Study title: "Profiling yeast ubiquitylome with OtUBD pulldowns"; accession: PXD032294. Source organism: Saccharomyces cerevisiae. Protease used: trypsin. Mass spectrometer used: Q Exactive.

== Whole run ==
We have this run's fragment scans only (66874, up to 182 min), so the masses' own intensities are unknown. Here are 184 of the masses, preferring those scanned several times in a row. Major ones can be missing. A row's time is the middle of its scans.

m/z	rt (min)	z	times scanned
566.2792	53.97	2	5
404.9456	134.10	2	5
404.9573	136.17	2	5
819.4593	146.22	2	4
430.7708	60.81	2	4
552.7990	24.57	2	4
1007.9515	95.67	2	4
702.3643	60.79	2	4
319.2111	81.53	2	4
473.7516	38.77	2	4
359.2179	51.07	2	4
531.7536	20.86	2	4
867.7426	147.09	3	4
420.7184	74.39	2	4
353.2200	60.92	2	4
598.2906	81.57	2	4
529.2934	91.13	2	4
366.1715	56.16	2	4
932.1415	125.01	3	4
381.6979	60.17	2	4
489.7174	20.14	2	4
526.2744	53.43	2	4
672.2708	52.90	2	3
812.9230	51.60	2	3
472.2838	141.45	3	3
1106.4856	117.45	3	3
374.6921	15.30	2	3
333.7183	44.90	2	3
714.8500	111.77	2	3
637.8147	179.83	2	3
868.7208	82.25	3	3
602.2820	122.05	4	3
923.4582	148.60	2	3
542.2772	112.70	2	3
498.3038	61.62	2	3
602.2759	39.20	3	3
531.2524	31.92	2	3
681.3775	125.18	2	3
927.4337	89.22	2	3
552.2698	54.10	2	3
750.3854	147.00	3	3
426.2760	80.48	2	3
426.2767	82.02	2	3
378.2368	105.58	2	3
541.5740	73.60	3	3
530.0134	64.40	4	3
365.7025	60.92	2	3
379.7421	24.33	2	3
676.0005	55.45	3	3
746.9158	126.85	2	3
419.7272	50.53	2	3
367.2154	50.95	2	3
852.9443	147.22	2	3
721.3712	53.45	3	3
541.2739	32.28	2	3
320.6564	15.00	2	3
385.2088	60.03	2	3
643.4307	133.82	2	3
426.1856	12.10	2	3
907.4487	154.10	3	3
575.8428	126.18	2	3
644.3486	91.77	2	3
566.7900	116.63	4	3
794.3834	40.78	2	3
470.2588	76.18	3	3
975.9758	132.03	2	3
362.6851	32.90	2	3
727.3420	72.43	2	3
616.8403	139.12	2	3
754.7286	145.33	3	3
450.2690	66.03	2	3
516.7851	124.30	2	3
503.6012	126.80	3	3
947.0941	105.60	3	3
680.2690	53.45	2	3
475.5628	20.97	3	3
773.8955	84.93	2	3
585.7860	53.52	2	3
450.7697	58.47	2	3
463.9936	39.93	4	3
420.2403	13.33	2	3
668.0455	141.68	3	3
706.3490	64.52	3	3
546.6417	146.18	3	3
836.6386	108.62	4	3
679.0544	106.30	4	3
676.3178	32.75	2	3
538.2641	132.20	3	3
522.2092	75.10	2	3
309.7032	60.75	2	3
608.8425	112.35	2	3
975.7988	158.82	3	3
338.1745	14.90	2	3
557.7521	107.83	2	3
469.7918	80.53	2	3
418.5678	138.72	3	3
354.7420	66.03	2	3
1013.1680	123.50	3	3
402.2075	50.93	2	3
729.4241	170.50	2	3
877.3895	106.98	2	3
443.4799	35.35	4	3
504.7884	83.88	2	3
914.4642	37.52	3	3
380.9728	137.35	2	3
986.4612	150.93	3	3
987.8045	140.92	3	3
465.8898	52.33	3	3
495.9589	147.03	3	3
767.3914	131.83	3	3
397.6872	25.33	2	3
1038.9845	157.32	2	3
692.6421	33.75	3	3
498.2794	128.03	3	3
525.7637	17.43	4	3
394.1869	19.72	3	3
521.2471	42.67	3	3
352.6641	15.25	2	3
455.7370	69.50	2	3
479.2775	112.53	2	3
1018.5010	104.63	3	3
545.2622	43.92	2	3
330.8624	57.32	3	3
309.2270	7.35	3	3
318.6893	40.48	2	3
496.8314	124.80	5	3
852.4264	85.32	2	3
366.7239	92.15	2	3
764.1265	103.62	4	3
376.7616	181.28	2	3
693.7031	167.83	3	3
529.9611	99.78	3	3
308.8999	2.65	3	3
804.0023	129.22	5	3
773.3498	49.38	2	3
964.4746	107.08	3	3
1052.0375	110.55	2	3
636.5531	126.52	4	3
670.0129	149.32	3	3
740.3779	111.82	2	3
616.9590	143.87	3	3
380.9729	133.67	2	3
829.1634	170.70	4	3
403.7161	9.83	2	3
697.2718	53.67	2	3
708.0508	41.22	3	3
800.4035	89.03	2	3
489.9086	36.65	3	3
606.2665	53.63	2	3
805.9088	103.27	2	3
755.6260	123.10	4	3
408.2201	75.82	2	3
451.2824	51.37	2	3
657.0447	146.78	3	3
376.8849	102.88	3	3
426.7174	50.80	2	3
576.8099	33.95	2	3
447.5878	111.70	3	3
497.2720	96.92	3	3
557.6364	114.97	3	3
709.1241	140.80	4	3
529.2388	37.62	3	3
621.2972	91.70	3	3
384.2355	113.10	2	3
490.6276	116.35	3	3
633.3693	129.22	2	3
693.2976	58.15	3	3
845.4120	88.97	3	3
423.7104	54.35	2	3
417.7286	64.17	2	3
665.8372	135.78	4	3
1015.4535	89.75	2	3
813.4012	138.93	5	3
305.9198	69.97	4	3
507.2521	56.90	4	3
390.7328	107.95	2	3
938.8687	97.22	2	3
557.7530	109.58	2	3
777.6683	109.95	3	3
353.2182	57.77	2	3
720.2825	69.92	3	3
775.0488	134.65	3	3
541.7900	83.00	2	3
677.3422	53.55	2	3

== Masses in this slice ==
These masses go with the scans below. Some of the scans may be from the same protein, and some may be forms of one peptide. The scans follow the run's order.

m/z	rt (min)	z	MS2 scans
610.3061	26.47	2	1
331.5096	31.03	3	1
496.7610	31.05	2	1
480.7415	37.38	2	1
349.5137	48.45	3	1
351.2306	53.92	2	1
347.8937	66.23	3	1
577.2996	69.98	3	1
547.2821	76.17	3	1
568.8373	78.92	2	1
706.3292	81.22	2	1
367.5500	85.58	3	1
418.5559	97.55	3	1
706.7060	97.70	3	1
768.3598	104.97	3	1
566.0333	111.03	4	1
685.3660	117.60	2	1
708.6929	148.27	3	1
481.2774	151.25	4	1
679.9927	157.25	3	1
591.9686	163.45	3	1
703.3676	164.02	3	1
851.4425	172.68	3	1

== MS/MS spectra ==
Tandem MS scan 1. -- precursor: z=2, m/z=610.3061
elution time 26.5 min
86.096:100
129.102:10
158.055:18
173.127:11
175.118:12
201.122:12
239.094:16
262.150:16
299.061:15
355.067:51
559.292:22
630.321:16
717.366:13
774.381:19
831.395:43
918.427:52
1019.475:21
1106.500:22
Matched peaks:
175.118 y1 +R
559.292 y5
630.321 y6 +A
717.366 y7 +S
774.381 y8 +G
831.395 y9 +G
918.427 y10 +S
1019.475 y11 +T
1106.500 y12 +S
201.122 b2 +IS
173.127 a2
86.096 Imm-L/I
Best hit: ISTSGGSAANQAR (confidence 99%)

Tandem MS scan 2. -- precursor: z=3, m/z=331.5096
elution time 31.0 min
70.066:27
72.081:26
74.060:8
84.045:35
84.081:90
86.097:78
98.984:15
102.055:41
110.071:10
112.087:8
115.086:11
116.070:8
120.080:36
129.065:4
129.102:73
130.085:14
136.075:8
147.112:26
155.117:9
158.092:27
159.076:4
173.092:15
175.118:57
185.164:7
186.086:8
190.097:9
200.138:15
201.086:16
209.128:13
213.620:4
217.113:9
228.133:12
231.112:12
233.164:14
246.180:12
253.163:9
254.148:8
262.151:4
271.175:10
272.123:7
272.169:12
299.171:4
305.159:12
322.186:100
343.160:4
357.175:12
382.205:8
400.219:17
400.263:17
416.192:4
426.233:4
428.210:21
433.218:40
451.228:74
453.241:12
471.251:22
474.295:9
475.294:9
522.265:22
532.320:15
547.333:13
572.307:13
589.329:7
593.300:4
Matched peaks:
175.118 y1 +R
322.186 y2 +F
451.228 y3 +E
522.265 y4 +A
593.300 y5 +A
200.138 b2 +AK
271.175 b3 +A
400.219 b4 +E
471.251 b5 +A
158.092 y1-NH3
305.159 y2-NH3
433.218 y3-H2O
217.113 y3-H2O^2
253.163 b3-H2O
254.148 b3-NH3
382.205 b4-H2O
453.241 b5-H2O
272.123 internal AEA
343.160 internal AEAA
84.045 Imm-E-H2O
84.081 Imm-K-NH3
102.055 Imm-E
112.087 Imm-R-NH3
120.080 Imm-F
Best hit: AKAEAAEFR (confidence 99%)

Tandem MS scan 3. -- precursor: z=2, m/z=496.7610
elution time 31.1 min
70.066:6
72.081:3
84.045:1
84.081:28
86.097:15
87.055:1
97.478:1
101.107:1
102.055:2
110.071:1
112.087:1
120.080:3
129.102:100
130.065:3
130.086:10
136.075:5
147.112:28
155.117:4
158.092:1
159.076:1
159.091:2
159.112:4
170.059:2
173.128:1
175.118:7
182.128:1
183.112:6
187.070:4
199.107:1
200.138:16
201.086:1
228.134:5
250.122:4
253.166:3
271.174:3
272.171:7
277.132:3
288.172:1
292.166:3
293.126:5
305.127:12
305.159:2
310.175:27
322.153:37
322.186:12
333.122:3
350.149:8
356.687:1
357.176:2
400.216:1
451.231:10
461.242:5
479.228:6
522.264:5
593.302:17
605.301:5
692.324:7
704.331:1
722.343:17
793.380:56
The same neutral mass as scan 2, at another charge and at about the same time. Recurring here: that scan's b2, b3, b4, y1, y2, y3, y4 and y5.
Matched peaks:
175.118 y1 +R
322.186 y2 +F
451.231 y3 +E
522.264 y4 +A
593.302 y5 +A
722.343 y6 +E
793.380 y7 +A
461.242 y8^2 +K
200.138 b2 +AK
271.174 b3 +A
400.216 b4 +E
158.092 y1-NH3
305.159 y2-NH3
704.331 y6-H2O
182.128 b2-H2O
183.112 b2-NH3
253.166 b3-H2O
84.045 Imm-E-H2O
84.081 Imm-K-NH3
101.107 Imm-K
102.055 Imm-E
112.087 Imm-R-NH3
120.080 Imm-F
Best hit: AKAEAAEFR (confidence 99%)

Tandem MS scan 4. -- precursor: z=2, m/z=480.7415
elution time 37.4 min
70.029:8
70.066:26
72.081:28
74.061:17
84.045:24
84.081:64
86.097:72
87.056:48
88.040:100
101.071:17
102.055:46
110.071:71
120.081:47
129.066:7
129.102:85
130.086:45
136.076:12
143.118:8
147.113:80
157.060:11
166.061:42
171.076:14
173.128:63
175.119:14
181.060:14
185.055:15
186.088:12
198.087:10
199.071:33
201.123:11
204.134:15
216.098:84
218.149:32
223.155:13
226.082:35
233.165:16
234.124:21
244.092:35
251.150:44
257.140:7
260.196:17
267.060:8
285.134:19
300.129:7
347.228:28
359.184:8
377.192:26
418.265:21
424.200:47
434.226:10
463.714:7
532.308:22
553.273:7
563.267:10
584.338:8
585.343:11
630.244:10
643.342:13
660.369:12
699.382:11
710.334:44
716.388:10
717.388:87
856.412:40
Matched peaks:
147.113 y1 +K
218.149 y2 +A
434.226 y4 +SE
563.267 y5 +E
710.334 y6 +F
424.200 y7^2 +H
251.150 b2 +IH
129.102 y1-H2O
130.086 y1-NH3
201.123 y2-NH3
223.155 a2
84.045 Imm-E-H2O
84.081 Imm-K-NH3
86.097 Imm-L/I
102.055 Imm-E
110.071 Imm-H
120.081 Imm-F
Best hit: IHFESEAK (confidence 99%)

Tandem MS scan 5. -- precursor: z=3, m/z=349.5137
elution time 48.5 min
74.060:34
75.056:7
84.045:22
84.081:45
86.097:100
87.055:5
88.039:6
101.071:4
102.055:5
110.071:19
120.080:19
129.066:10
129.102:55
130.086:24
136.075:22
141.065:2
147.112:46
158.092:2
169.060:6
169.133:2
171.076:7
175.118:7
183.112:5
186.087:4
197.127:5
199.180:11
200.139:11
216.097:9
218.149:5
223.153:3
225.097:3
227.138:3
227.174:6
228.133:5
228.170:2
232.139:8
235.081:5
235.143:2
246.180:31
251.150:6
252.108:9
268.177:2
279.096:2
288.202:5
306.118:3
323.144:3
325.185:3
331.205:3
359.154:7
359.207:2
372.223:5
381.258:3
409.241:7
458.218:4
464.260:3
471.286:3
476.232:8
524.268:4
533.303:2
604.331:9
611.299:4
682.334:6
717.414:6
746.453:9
Matched peaks:
147.112 y1 +K
74.060 y1^2
246.180 y2 +V
409.241 y3 +Y
524.268 y4 +D
611.299 y5 +S
186.087 b2 +AN
323.144 b3 +H
129.102 y1-H2O
130.086 y1-NH3
228.170 y2-H2O
169.060 b2-NH3
306.118 b3-NH3
158.092 a2
223.153 internal HL-CO
251.150 internal HL
252.108 internal NH
279.096 internal DY
84.081 Imm-K-NH3
86.097 Imm-L/I
87.055 Imm-N
88.039 Imm-D
110.071 Imm-H
136.075 Imm-Y
Best hit: ANHLSDYVK (confidence 99%)

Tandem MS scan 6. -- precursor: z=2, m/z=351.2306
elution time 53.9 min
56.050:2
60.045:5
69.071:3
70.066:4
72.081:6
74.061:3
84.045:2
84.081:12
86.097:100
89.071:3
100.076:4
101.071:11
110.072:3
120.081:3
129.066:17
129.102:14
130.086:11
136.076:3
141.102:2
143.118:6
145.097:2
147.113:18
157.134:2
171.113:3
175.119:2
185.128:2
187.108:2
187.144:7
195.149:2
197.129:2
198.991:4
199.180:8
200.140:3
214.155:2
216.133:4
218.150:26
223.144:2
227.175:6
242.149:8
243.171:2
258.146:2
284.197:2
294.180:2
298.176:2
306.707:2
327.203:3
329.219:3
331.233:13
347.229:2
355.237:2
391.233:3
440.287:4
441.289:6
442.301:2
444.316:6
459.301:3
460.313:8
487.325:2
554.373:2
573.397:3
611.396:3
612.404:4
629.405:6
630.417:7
Matched peaks:
147.113 y1 +K
347.229 y3 +SI
460.313 y4 +I
573.397 y5 +I
630.417 y6 +G
129.066 b2 +AG
242.149 b3 +I
355.237 b4 +I
129.102 y1-H2O
130.086 y1-NH3
243.171 y2-NH3
329.219 y3-H2O
442.301 y4-H2O
612.404 y6-H2O
306.707 y6-H2O^2
101.071 a2
214.155 a3
143.118 internal GI-CO
171.113 internal GI
199.180 internal II-CO
227.175 internal II
284.197 internal GII
60.045 Imm-S
84.081 Imm-K-NH3
86.097 Imm-L/I
Best hit: AGIISIK (confidence 99%)

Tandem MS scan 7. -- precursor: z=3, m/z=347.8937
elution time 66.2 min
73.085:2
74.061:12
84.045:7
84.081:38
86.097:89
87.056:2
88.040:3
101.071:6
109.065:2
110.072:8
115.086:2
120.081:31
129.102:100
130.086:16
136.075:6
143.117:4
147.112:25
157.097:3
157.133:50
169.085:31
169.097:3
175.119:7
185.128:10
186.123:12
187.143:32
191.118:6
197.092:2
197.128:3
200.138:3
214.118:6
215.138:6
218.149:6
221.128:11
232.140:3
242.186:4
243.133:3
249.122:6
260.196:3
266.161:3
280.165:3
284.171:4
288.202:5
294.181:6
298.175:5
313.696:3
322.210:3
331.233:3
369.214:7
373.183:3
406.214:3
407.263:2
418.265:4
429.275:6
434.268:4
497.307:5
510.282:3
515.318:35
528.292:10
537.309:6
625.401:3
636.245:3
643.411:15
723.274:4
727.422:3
Matched peaks:
147.112 y1 +K
74.061 y1^2
218.149 y2 +A
331.233 y3 +L
418.265 y4 +S
515.318 y5 +P
643.411 y6 +K
322.210 y6^2
429.275 y8^2 +TL
185.128 b2 +AL
129.102 y1-H2O
130.086 y1-NH3
200.138 y2-H2O
497.307 y5-H2O
625.401 y6-H2O
313.696 y6-NH3^2
157.133 a2
280.165 internal PSL-H2O
298.175 internal PSL
369.214 internal PSLA
84.081 Imm-K-NH3
86.097 Imm-L/I
Best hit: ALTLKPSLAK (confidence 99%)

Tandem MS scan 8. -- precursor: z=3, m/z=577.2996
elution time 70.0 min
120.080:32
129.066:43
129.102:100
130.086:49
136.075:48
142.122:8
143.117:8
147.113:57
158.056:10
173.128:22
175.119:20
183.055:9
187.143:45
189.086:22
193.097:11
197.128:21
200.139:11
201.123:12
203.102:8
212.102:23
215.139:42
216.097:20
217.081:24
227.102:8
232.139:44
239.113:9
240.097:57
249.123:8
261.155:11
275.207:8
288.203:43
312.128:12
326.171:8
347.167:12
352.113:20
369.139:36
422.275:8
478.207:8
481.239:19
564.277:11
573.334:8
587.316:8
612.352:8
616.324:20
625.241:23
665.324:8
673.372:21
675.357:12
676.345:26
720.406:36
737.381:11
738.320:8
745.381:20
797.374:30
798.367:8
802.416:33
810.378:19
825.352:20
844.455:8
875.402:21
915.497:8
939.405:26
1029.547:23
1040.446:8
Matched peaks:
147.113 y1 +K
275.207 y2 +K
422.275 y3 +F
673.372 y5 +NH
802.416 y6 +E
915.497 y7 +L
1029.547 y8 +N
616.324 y10^2 +TT
737.381 y12^2 +EI
129.102 y1-H2O
130.086 y1-NH3
239.113 b2-H2O
240.097 b2-NH3
369.139 b3-NH3
481.239 b4-H2O
797.374 b7-H2O
798.367 b7-NH3
120.080 Imm-F
Best hit: QQEITTNLENHFKK (confidence 99%)

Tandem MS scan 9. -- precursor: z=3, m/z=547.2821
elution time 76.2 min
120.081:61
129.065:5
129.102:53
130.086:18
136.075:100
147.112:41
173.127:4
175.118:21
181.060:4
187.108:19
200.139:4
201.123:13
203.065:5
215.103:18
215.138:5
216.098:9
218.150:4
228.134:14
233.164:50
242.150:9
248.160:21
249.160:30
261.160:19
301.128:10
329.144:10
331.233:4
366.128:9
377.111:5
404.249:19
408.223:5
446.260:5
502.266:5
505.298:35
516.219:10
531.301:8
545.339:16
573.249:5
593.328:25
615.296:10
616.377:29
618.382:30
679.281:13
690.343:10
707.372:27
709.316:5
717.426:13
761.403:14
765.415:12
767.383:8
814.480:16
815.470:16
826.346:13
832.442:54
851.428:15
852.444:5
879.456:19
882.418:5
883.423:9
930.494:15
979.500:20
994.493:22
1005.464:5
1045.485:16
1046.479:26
Matched peaks:
175.118 y1 +R
545.339 y4 +ELK
616.377 y5 +A
717.426 y6 +T
814.480 y7 +P
216.098 b2 +TN
516.219 b4 +YH
679.281 b5 +Y
826.346 b6 +F
200.139 y3-NH3^2
120.081 Imm-F
136.075 Imm-Y
Best hit: TNYHYFPTAELKR (confidence 90%)

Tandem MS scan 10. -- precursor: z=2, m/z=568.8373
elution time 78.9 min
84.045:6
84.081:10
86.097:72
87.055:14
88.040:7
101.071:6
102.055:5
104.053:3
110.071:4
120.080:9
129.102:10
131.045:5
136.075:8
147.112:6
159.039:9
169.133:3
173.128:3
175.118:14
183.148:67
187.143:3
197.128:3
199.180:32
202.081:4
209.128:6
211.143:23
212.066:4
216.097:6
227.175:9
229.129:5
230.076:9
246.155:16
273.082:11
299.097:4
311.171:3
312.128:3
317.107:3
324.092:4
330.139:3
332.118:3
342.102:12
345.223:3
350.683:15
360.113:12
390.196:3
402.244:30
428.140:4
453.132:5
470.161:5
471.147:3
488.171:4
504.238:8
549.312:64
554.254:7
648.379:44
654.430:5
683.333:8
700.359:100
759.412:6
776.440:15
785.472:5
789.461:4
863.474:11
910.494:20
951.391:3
Matched peaks:
147.112 y1 +K
390.196 y3 +NE
504.238 y4 +N
700.359 y6 +PV
350.683 y6^2
910.494 y8 +PI
227.175 b2 +II
129.102 y1-H2O
683.333 y6-NH3
199.180 a2
311.171 internal PVN
554.254 internal PVNNE
84.045 Imm-E-H2O
84.081 Imm-K-NH3
86.097 Imm-L/I
87.055 Imm-N
102.055 Imm-E
Best hit: IIPIPVNNEK (confidence 99%)

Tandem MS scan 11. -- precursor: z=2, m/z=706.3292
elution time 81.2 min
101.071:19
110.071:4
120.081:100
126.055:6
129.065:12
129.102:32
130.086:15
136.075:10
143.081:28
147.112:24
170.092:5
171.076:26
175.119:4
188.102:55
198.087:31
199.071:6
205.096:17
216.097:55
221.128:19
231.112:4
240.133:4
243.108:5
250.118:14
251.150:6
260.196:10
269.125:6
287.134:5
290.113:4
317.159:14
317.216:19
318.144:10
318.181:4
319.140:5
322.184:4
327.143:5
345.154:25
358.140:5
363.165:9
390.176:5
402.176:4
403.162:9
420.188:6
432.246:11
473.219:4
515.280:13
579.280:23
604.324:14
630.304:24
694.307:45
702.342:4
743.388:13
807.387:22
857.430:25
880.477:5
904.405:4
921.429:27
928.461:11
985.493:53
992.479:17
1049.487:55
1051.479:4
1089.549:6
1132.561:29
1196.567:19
Matched peaks:
147.112 y1 +K
260.196 y2 +I
317.216 y3 +G
432.246 y4 +D
579.280 y5 +M[Oxidation]
694.307 y6 +D
807.387 y7 +I
921.429 y8 +N
992.479 y9 +A
1049.487 y10 +G
1196.567 y11 +F
216.097 b2 +NT
363.165 b3 +F
420.188 b4 +G
129.102 y1-H2O
130.086 y1-NH3
515.280 y5-CH4SO
630.304 y6-CH4SO
743.388 y7-CH4SO
857.430 y8-CH4SO
904.405 y8-NH3
985.493 y10-CH4SO
1132.561 y11-CH4SO
198.087 b2-H2O
199.071 b2-NH3
345.154 b3-H2O
402.176 b4-H2O
403.162 b4-NH3
473.219 b5-H2O
188.102 a2
101.071 internal GA-CO
129.065 internal GA
205.096 internal FG
243.108 internal GAN
390.176 internal FGAN
120.081 Imm-F
Best hit: NTFGANIDM[Oxidation]DGIK (confidence 99%)

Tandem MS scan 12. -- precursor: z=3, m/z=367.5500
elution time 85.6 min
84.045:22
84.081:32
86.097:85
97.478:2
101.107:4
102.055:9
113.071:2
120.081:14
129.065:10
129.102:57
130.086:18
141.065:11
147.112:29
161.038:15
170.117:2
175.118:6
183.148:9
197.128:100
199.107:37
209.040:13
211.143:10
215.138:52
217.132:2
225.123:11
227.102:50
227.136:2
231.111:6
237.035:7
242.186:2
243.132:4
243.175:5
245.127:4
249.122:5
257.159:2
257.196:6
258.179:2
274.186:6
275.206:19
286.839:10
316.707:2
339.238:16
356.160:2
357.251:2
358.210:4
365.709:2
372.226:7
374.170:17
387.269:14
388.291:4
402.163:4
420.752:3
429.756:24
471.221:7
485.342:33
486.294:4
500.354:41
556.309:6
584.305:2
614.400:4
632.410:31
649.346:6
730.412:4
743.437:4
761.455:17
Matched peaks:
147.112 y1 +K
275.206 y2 +K
388.291 y3 +I
485.342 y4 +P
243.175 y4^2
632.410 y5 +F
316.707 y5^2
761.455 y6 +E
429.756 y7^2 +P
286.839 y7^3
486.294 y8^2 +L
243.132 b2 +EL
129.102 y1-H2O
130.086 y1-NH3
257.196 y2-H2O
258.179 y2-NH3
743.437 y6-H2O
372.226 y6-H2O^2
420.752 y7-H2O^2
225.123 b2-H2O
102.055 a1
215.138 a2
183.148 internal LP-CO
199.107 internal PE-CO
211.143 internal LP
217.132 internal FP-CO
227.102 internal PE
242.186 internal IK
245.127 internal FP
339.238 internal PIK
356.160 internal PEF-H2O
358.210 internal FPI
374.170 internal PEF
471.221 internal PEFP
584.305 internal PEFPI
84.045 Imm-E-H2O
84.081 Imm-K-NH3
86.097 Imm-L/I
101.107 Imm-K
120.081 Imm-F
Best hit: ELPEFPIKK (confidence 99%)

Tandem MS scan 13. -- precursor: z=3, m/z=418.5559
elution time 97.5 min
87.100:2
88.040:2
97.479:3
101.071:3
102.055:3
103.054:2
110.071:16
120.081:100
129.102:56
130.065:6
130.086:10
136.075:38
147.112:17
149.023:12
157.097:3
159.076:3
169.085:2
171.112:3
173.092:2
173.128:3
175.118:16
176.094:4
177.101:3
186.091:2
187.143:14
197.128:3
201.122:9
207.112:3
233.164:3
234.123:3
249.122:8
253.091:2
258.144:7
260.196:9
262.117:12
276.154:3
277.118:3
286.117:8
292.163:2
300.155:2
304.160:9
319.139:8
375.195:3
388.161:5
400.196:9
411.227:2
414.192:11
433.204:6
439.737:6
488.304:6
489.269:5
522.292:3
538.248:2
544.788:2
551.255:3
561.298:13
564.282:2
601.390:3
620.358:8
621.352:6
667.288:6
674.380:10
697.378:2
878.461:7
Matched peaks:
175.118 y1 +R
304.160 y2 +E
561.298 y4 +KE
674.380 y5 +L
878.461 y7 +GF
439.737 y7^2
489.269 y8^2 +V
277.118 b2 +FE
433.204 b4 +VG
411.227 b7^2 +FLK
544.788 y9-H2O^2
249.122 a2
102.055 Imm-E
120.081 Imm-F
Best hit: FEVGFLKEER (confidence 99%)

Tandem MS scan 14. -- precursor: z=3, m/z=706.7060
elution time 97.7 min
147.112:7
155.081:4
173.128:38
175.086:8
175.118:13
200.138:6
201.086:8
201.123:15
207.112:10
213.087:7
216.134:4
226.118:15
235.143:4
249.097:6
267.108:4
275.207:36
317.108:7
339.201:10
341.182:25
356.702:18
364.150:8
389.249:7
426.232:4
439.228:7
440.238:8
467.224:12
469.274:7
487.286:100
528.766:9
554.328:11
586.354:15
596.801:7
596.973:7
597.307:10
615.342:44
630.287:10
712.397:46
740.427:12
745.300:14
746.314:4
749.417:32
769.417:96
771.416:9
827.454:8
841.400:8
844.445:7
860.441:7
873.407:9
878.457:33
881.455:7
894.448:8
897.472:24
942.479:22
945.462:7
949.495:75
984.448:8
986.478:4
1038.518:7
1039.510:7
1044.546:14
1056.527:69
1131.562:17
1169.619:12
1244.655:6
Matched peaks:
147.112 y1 +K
275.207 y2 +K
487.286 y4 +PD
586.354 y5 +V
749.417 y6 +Y
878.457 y7 +E
949.495 y8 +A
216.134 b2 +KS
554.328 b5 +PQL
740.427 b7 +SV
827.454 b8 +S
942.479 b9 +D
1056.527 b10 +N
528.766 b10^2
1169.619 b11 +I
469.274 y4-H2O
235.143 y4-H2O^2
860.441 y7-H2O
1038.518 b10-H2O
1039.510 b10-NH3
173.128 internal LS-CO
201.086 internal AE
201.123 internal LS
213.087 internal PD
226.118 internal PQ
317.108 internal SDN
339.201 internal PQL
341.182 internal PDK
364.150 internal AEY
426.232 internal SPQL
Best hit: KSPQLSVSDNIAEYVPDKK (confidence 99%)

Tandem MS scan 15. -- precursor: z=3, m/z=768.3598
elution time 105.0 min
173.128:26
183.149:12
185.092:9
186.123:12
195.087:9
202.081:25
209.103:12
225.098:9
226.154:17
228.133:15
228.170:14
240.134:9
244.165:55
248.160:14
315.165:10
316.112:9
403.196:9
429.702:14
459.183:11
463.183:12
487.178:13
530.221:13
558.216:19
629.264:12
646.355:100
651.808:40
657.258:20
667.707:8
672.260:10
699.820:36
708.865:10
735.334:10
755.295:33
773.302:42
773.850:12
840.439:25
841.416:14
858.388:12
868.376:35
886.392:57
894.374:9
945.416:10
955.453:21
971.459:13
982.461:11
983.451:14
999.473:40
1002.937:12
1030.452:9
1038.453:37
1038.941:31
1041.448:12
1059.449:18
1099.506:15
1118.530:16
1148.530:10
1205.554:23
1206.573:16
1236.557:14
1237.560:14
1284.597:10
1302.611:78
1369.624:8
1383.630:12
Matched peaks:
841.416 y6
1099.506 y8 +EE
1236.557 y9 +H
1383.630 y10 +F
773.850 y11^2 +Y
945.416 y14^2 +EVD
1002.937 y15^2 +D
1038.453 y16^2 +A
735.334 y17^3 +K
228.170 b2 +VK
858.388 b14-H2O^2
1237.560 y9 iso1
Best hit: VKADEVDYFHEEDRFFEK (confidence 90%)
Apparently also in the isolation window: LC[Methylthio]SHANTLLPSYDGHPASFPK [z=3] - y2 244.165, b4 487.178, b5 558.216, y6 646.355, b6 672.260, b7 773.302, y8 840.439, b8 886.392, b9 999.473, y10 1118.530, y11 1205.554, y12 1302.611

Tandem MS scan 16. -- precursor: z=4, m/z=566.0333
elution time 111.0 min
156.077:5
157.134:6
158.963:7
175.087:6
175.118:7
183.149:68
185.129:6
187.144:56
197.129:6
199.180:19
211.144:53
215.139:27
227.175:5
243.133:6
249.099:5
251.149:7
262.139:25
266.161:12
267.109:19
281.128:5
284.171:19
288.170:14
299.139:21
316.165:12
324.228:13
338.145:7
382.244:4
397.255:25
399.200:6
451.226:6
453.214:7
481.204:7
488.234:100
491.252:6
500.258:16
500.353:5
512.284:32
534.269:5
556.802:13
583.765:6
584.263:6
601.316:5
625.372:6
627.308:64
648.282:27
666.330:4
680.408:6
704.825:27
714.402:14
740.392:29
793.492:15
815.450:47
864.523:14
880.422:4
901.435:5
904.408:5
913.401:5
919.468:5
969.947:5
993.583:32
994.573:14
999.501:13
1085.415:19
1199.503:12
Matched peaks:
284.171 y2 +HK
397.255 y3 +L
512.284 y4 +D
627.308 y5 +D
740.392 y6 +I
211.144 b2 +IP
324.228 b3 +I
704.825 b12^2
266.161 y2-H2O
183.149 a2
338.145 internal AHE
481.204 internal DDLH
Best hit: IPIIENM[Oxidation]AHEDELIDDLHK (confidence 99%)

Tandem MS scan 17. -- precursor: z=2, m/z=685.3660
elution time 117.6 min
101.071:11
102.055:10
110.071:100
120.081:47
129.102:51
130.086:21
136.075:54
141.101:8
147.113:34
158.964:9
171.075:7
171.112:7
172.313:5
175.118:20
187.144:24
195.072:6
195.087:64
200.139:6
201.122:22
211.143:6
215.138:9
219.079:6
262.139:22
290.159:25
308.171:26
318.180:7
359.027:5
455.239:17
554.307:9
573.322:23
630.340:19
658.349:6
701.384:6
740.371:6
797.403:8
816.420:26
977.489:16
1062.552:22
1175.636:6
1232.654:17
Matched peaks:
147.113 y1 +K
262.139 y2 +D
573.322 y5 +PTI
630.340 y6 +G
816.420 y7 +W
1062.552 y9 +FV
1175.636 y10 +I
1232.654 y11 +G
195.087 b2 +HG
308.171 b3 +I
455.239 b4 +F
554.307 b5 +V
797.403 b7 +WG
129.102 y1-H2O
130.086 y1-NH3
290.159 b3-H2O
977.489 b9-H2O
171.112 internal GI
187.144 internal TI-CO
215.138 internal TI
318.180 internal GIF
110.071 Imm-H
120.081 Imm-F
Best hit: HGIFVWGPTIDK (confidence 99%)

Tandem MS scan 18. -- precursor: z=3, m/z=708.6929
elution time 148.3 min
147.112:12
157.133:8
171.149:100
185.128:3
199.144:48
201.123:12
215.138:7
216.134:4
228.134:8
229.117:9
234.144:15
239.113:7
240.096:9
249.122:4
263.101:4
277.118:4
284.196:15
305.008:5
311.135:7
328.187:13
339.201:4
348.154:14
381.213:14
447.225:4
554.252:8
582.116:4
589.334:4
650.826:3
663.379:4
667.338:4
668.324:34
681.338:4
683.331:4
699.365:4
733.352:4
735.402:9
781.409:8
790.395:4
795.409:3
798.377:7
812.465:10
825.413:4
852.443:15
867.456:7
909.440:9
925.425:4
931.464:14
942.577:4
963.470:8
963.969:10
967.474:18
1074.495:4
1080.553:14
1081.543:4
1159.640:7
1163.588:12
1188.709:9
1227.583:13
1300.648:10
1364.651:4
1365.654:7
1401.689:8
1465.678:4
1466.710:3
Matched peaks:
147.112 y1 +K
234.144 y2 +S
381.213 y3 +F
668.324 y6 +GTE
781.409 y7 +L
852.443 y8 +A
967.474 y9 +D
1080.553 y10 +I
1227.583 y11 +M[Oxidation]
1364.651 y12 +H
733.352 y13^2 +T
825.413 y15^2 +AI
963.470 y17^2 +EF
199.144 b2 +VV
328.187 b3 +E
216.134 y2-H2O
1163.588 y11-CH4SO
1300.648 y12-CH4SO
931.464 y17-CH4SO^2
171.149 a2
157.133 internal AI-CO
185.128 internal AI
201.123 internal VE-CO
215.138 internal IT
229.117 internal VE
239.113 internal TH
249.122 internal EF-CO
277.118 internal EF
348.154 internal EFA
447.225 internal VEFA
963.969 y17^2 iso1
1365.654 y12 iso1
Best hit: VVEFAITHM[Oxidation]IDALGTEFSK (confidence 99%)

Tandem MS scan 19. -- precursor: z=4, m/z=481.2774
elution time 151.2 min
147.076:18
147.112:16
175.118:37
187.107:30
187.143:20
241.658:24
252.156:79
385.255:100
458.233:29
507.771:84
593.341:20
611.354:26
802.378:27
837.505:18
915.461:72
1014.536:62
Matched peaks:
175.118 y1 +R
385.255 y3 +PL
241.658 y4^2 +P
611.354 y5 +E
802.378 b7
915.461 b8 +L
458.233 b8^2
1014.536 b9 +V
507.771 b9^2
593.341 y5-H2O
Best hit: ADDIHHLLVLAIEPPLR (confidence 90%)

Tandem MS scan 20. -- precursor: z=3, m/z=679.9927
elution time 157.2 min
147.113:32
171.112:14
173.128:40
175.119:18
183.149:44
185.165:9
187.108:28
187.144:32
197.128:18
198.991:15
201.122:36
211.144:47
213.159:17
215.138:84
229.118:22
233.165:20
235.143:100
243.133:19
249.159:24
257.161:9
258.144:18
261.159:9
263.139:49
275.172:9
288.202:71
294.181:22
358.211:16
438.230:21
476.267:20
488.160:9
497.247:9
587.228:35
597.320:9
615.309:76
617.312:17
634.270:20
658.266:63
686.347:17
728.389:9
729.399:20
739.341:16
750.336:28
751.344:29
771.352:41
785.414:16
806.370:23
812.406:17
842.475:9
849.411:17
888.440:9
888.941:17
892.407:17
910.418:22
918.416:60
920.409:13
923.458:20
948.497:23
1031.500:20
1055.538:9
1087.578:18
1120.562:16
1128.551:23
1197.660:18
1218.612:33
Matched peaks:
147.113 y1 +K
275.172 y2 +Q
438.230 y3 +Y
587.228 y4 +C[Methylthio]
658.266 y5 +A
771.352 y6 +L
918.416 y7 +F
1031.500 y8 +L
1128.551 y9 +P
615.309 y10^2 +T
910.418 b8
1120.562 b10 +PL
257.161 y2-H2O
258.144 y2-NH3
892.407 b8-H2O
249.159 a2
358.211 internal PLF
Best hit: LYKPSAC[Methylthio]TPLFLAC[Methylthio]YQK (confidence 99%)

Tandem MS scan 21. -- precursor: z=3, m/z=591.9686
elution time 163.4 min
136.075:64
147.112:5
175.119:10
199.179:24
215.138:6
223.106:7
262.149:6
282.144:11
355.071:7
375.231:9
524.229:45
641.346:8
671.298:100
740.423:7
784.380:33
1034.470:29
Matched peaks:
175.119 y1 +R
262.149 y2 +S
375.231 y3 +I
524.229 y4 +C[Methylthio]
671.298 y5 +F
784.380 y6 +I
1034.470 y8 +SY
641.346 b6
740.423 b7 +V
199.179 a2
136.075 Imm-Y
Best hit: LLDPTTVSYIFC[Methylthio]ISR (confidence 99%)

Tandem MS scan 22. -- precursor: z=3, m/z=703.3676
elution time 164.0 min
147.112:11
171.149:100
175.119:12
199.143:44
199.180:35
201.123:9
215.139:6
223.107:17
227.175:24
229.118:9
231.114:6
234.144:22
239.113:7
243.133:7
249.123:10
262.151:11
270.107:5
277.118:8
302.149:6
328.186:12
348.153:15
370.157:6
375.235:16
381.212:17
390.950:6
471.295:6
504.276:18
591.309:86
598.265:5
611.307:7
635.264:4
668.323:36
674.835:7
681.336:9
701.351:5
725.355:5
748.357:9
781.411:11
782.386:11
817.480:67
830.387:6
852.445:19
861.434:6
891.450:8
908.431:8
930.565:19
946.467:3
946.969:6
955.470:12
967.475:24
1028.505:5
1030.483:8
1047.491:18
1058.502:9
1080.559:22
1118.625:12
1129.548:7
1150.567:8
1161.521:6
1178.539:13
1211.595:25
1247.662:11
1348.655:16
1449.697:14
Against scan 18, the neutral mass is about 15.98 Da lighter. Recurring here: scan 18's y1, y2, y3, y6, y7, y8, y9 and y10. Shifted by that mass, divided by the ion's charge: that scan's y11 to 1211.595, y12 to 1348.655, y13^2 to 725.355, y17^2 to 955.470.
Matched peaks:
147.112 y1 +K
234.144 y2 +S
381.212 y3 +F
611.307 y5 +TE
668.323 y6 +G
781.411 y7 +L
852.445 y8 +A
967.475 y9 +D
1080.559 y10 +I
1211.595 y11 +M
1348.655 y12 +H
674.835 y12^2
1449.697 y13 +T
725.355 y13^2
955.470 y17^2
199.143 b2 +VV
328.186 b3 +E
946.467 y17-H2O^2
171.149 a2
201.123 internal VE-CO
215.139 internal IT
229.118 internal VE
239.113 internal TH
249.123 internal EF-CO
277.118 internal EF
348.153 internal EFA
370.157 internal THM
946.969 y17-H2O^2 iso1
Best hit: VVEFAITHMIDALGTEFSK (confidence 90%)

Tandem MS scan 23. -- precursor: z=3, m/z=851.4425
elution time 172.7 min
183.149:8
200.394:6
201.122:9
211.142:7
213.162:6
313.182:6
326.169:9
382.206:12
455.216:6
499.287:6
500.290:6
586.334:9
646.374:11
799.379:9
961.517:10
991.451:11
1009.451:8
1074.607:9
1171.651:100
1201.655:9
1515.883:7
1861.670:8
Matched peaks:
646.374 y6
961.517 y9 +DSL
1074.607 y10 +L
1171.651 y11 +P
586.334 y11^2
201.122 b2 +LS
1009.451 b10
991.451 b10-H2O
183.149 internal PL-CO
211.142 internal PL
326.169 internal PLD
Best hit: LSSSLC[Methylthio]TVATMAAVPLDSLSADILK (confidence 90%)

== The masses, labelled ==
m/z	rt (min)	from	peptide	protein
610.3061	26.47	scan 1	ISTSGGSAANQAR	POB3
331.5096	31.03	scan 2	AKAEAAEFR	SCL1
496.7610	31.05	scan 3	AKAEAAEFR	SCL1
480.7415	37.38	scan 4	IHFESEAK	BCP1
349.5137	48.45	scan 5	ANHLSDYVK	BCP1
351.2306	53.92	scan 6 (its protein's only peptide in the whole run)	AGIISIK	YGR053C (rests on one peptide)
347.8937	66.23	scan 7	ALTLKPSLAK	NMA111
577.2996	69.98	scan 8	QQEITTNLENHFKK	SCL1
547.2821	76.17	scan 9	TNYHYFPTAELKR	NMA111
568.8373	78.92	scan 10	IIPIPVNNEK	NMA111
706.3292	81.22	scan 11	NTFGANIDM[Oxidation]DGIK	RSN1
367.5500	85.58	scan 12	ELPEFPIKK	RSN1
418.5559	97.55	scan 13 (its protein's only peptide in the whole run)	FEVGFLKEER	HCS1 (rests on one peptide)
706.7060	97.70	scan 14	KSPQLSVSDNIAEYVPDKK	RSN1
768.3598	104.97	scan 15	VKADEVDYFHEEDRFFEK	BCP1
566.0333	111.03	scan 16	IPIIENM[Oxidation]AHEDELIDDLHK	MDE1
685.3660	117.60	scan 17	HGIFVWGPTIDK	MDE1
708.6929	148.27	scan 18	VVEFAITHM[Oxidation]IDALGTEFSK	SCL1
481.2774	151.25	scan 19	ADDIHHLLVLAIEPPLR	POB3
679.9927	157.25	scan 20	LYKPSAC[Methylthio]TPLFLAC[Methylthio]YQK	MDE1
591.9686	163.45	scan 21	LLDPTTVSYIFC[Methylthio]ISR	SCL1
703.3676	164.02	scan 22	VVEFAITHMIDALGTEFSK	SCL1
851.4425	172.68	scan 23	LSSSLC[Methylthio]TVATMAAVPLDSLSADILK	NMA111

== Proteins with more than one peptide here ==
- Scans 1 and 19: 2 peptides of FACT complex subunit POB3 (POB3, Q04636). These scans cover residues 30-42 and 291-307 of its 552 residues.
- Scans 2, 3, 8, 18, 21 and 22: 4 peptides of Proteasome subunit alpha type-1 (SCL1, P21243). These scans cover residues 63-77, 97-105, 175-188 and 202-220 of its 252 residues.
- Scans 4, 5 and 15: 3 peptides of Protein BCP1 (BCP1, Q06338). These scans cover residues 120-128, 226-243 and 247-254 of its 283 residues.
- Scans 7, 9, 10 and 23: 4 peptides of Pro-apoptotic serine protease NMA111 (NMA111, P53920). These scans cover residues 170-179, 533-542, 546-570 and 965-977 of its 997 residues.
- Scans 11, 12 and 14: 3 peptides of Uncharacterized protein RSN1 (RSN1, Q03516). These scans cover residues 266-284 and 729-750 of its 953 residues.
- Scans 16, 17 and 20: 3 peptides of Methylthioribulose-1-phosphate dehydratase (MDE1, P47095). These scans cover residues 83-99, 158-176 and 192-203 of its 244 residues.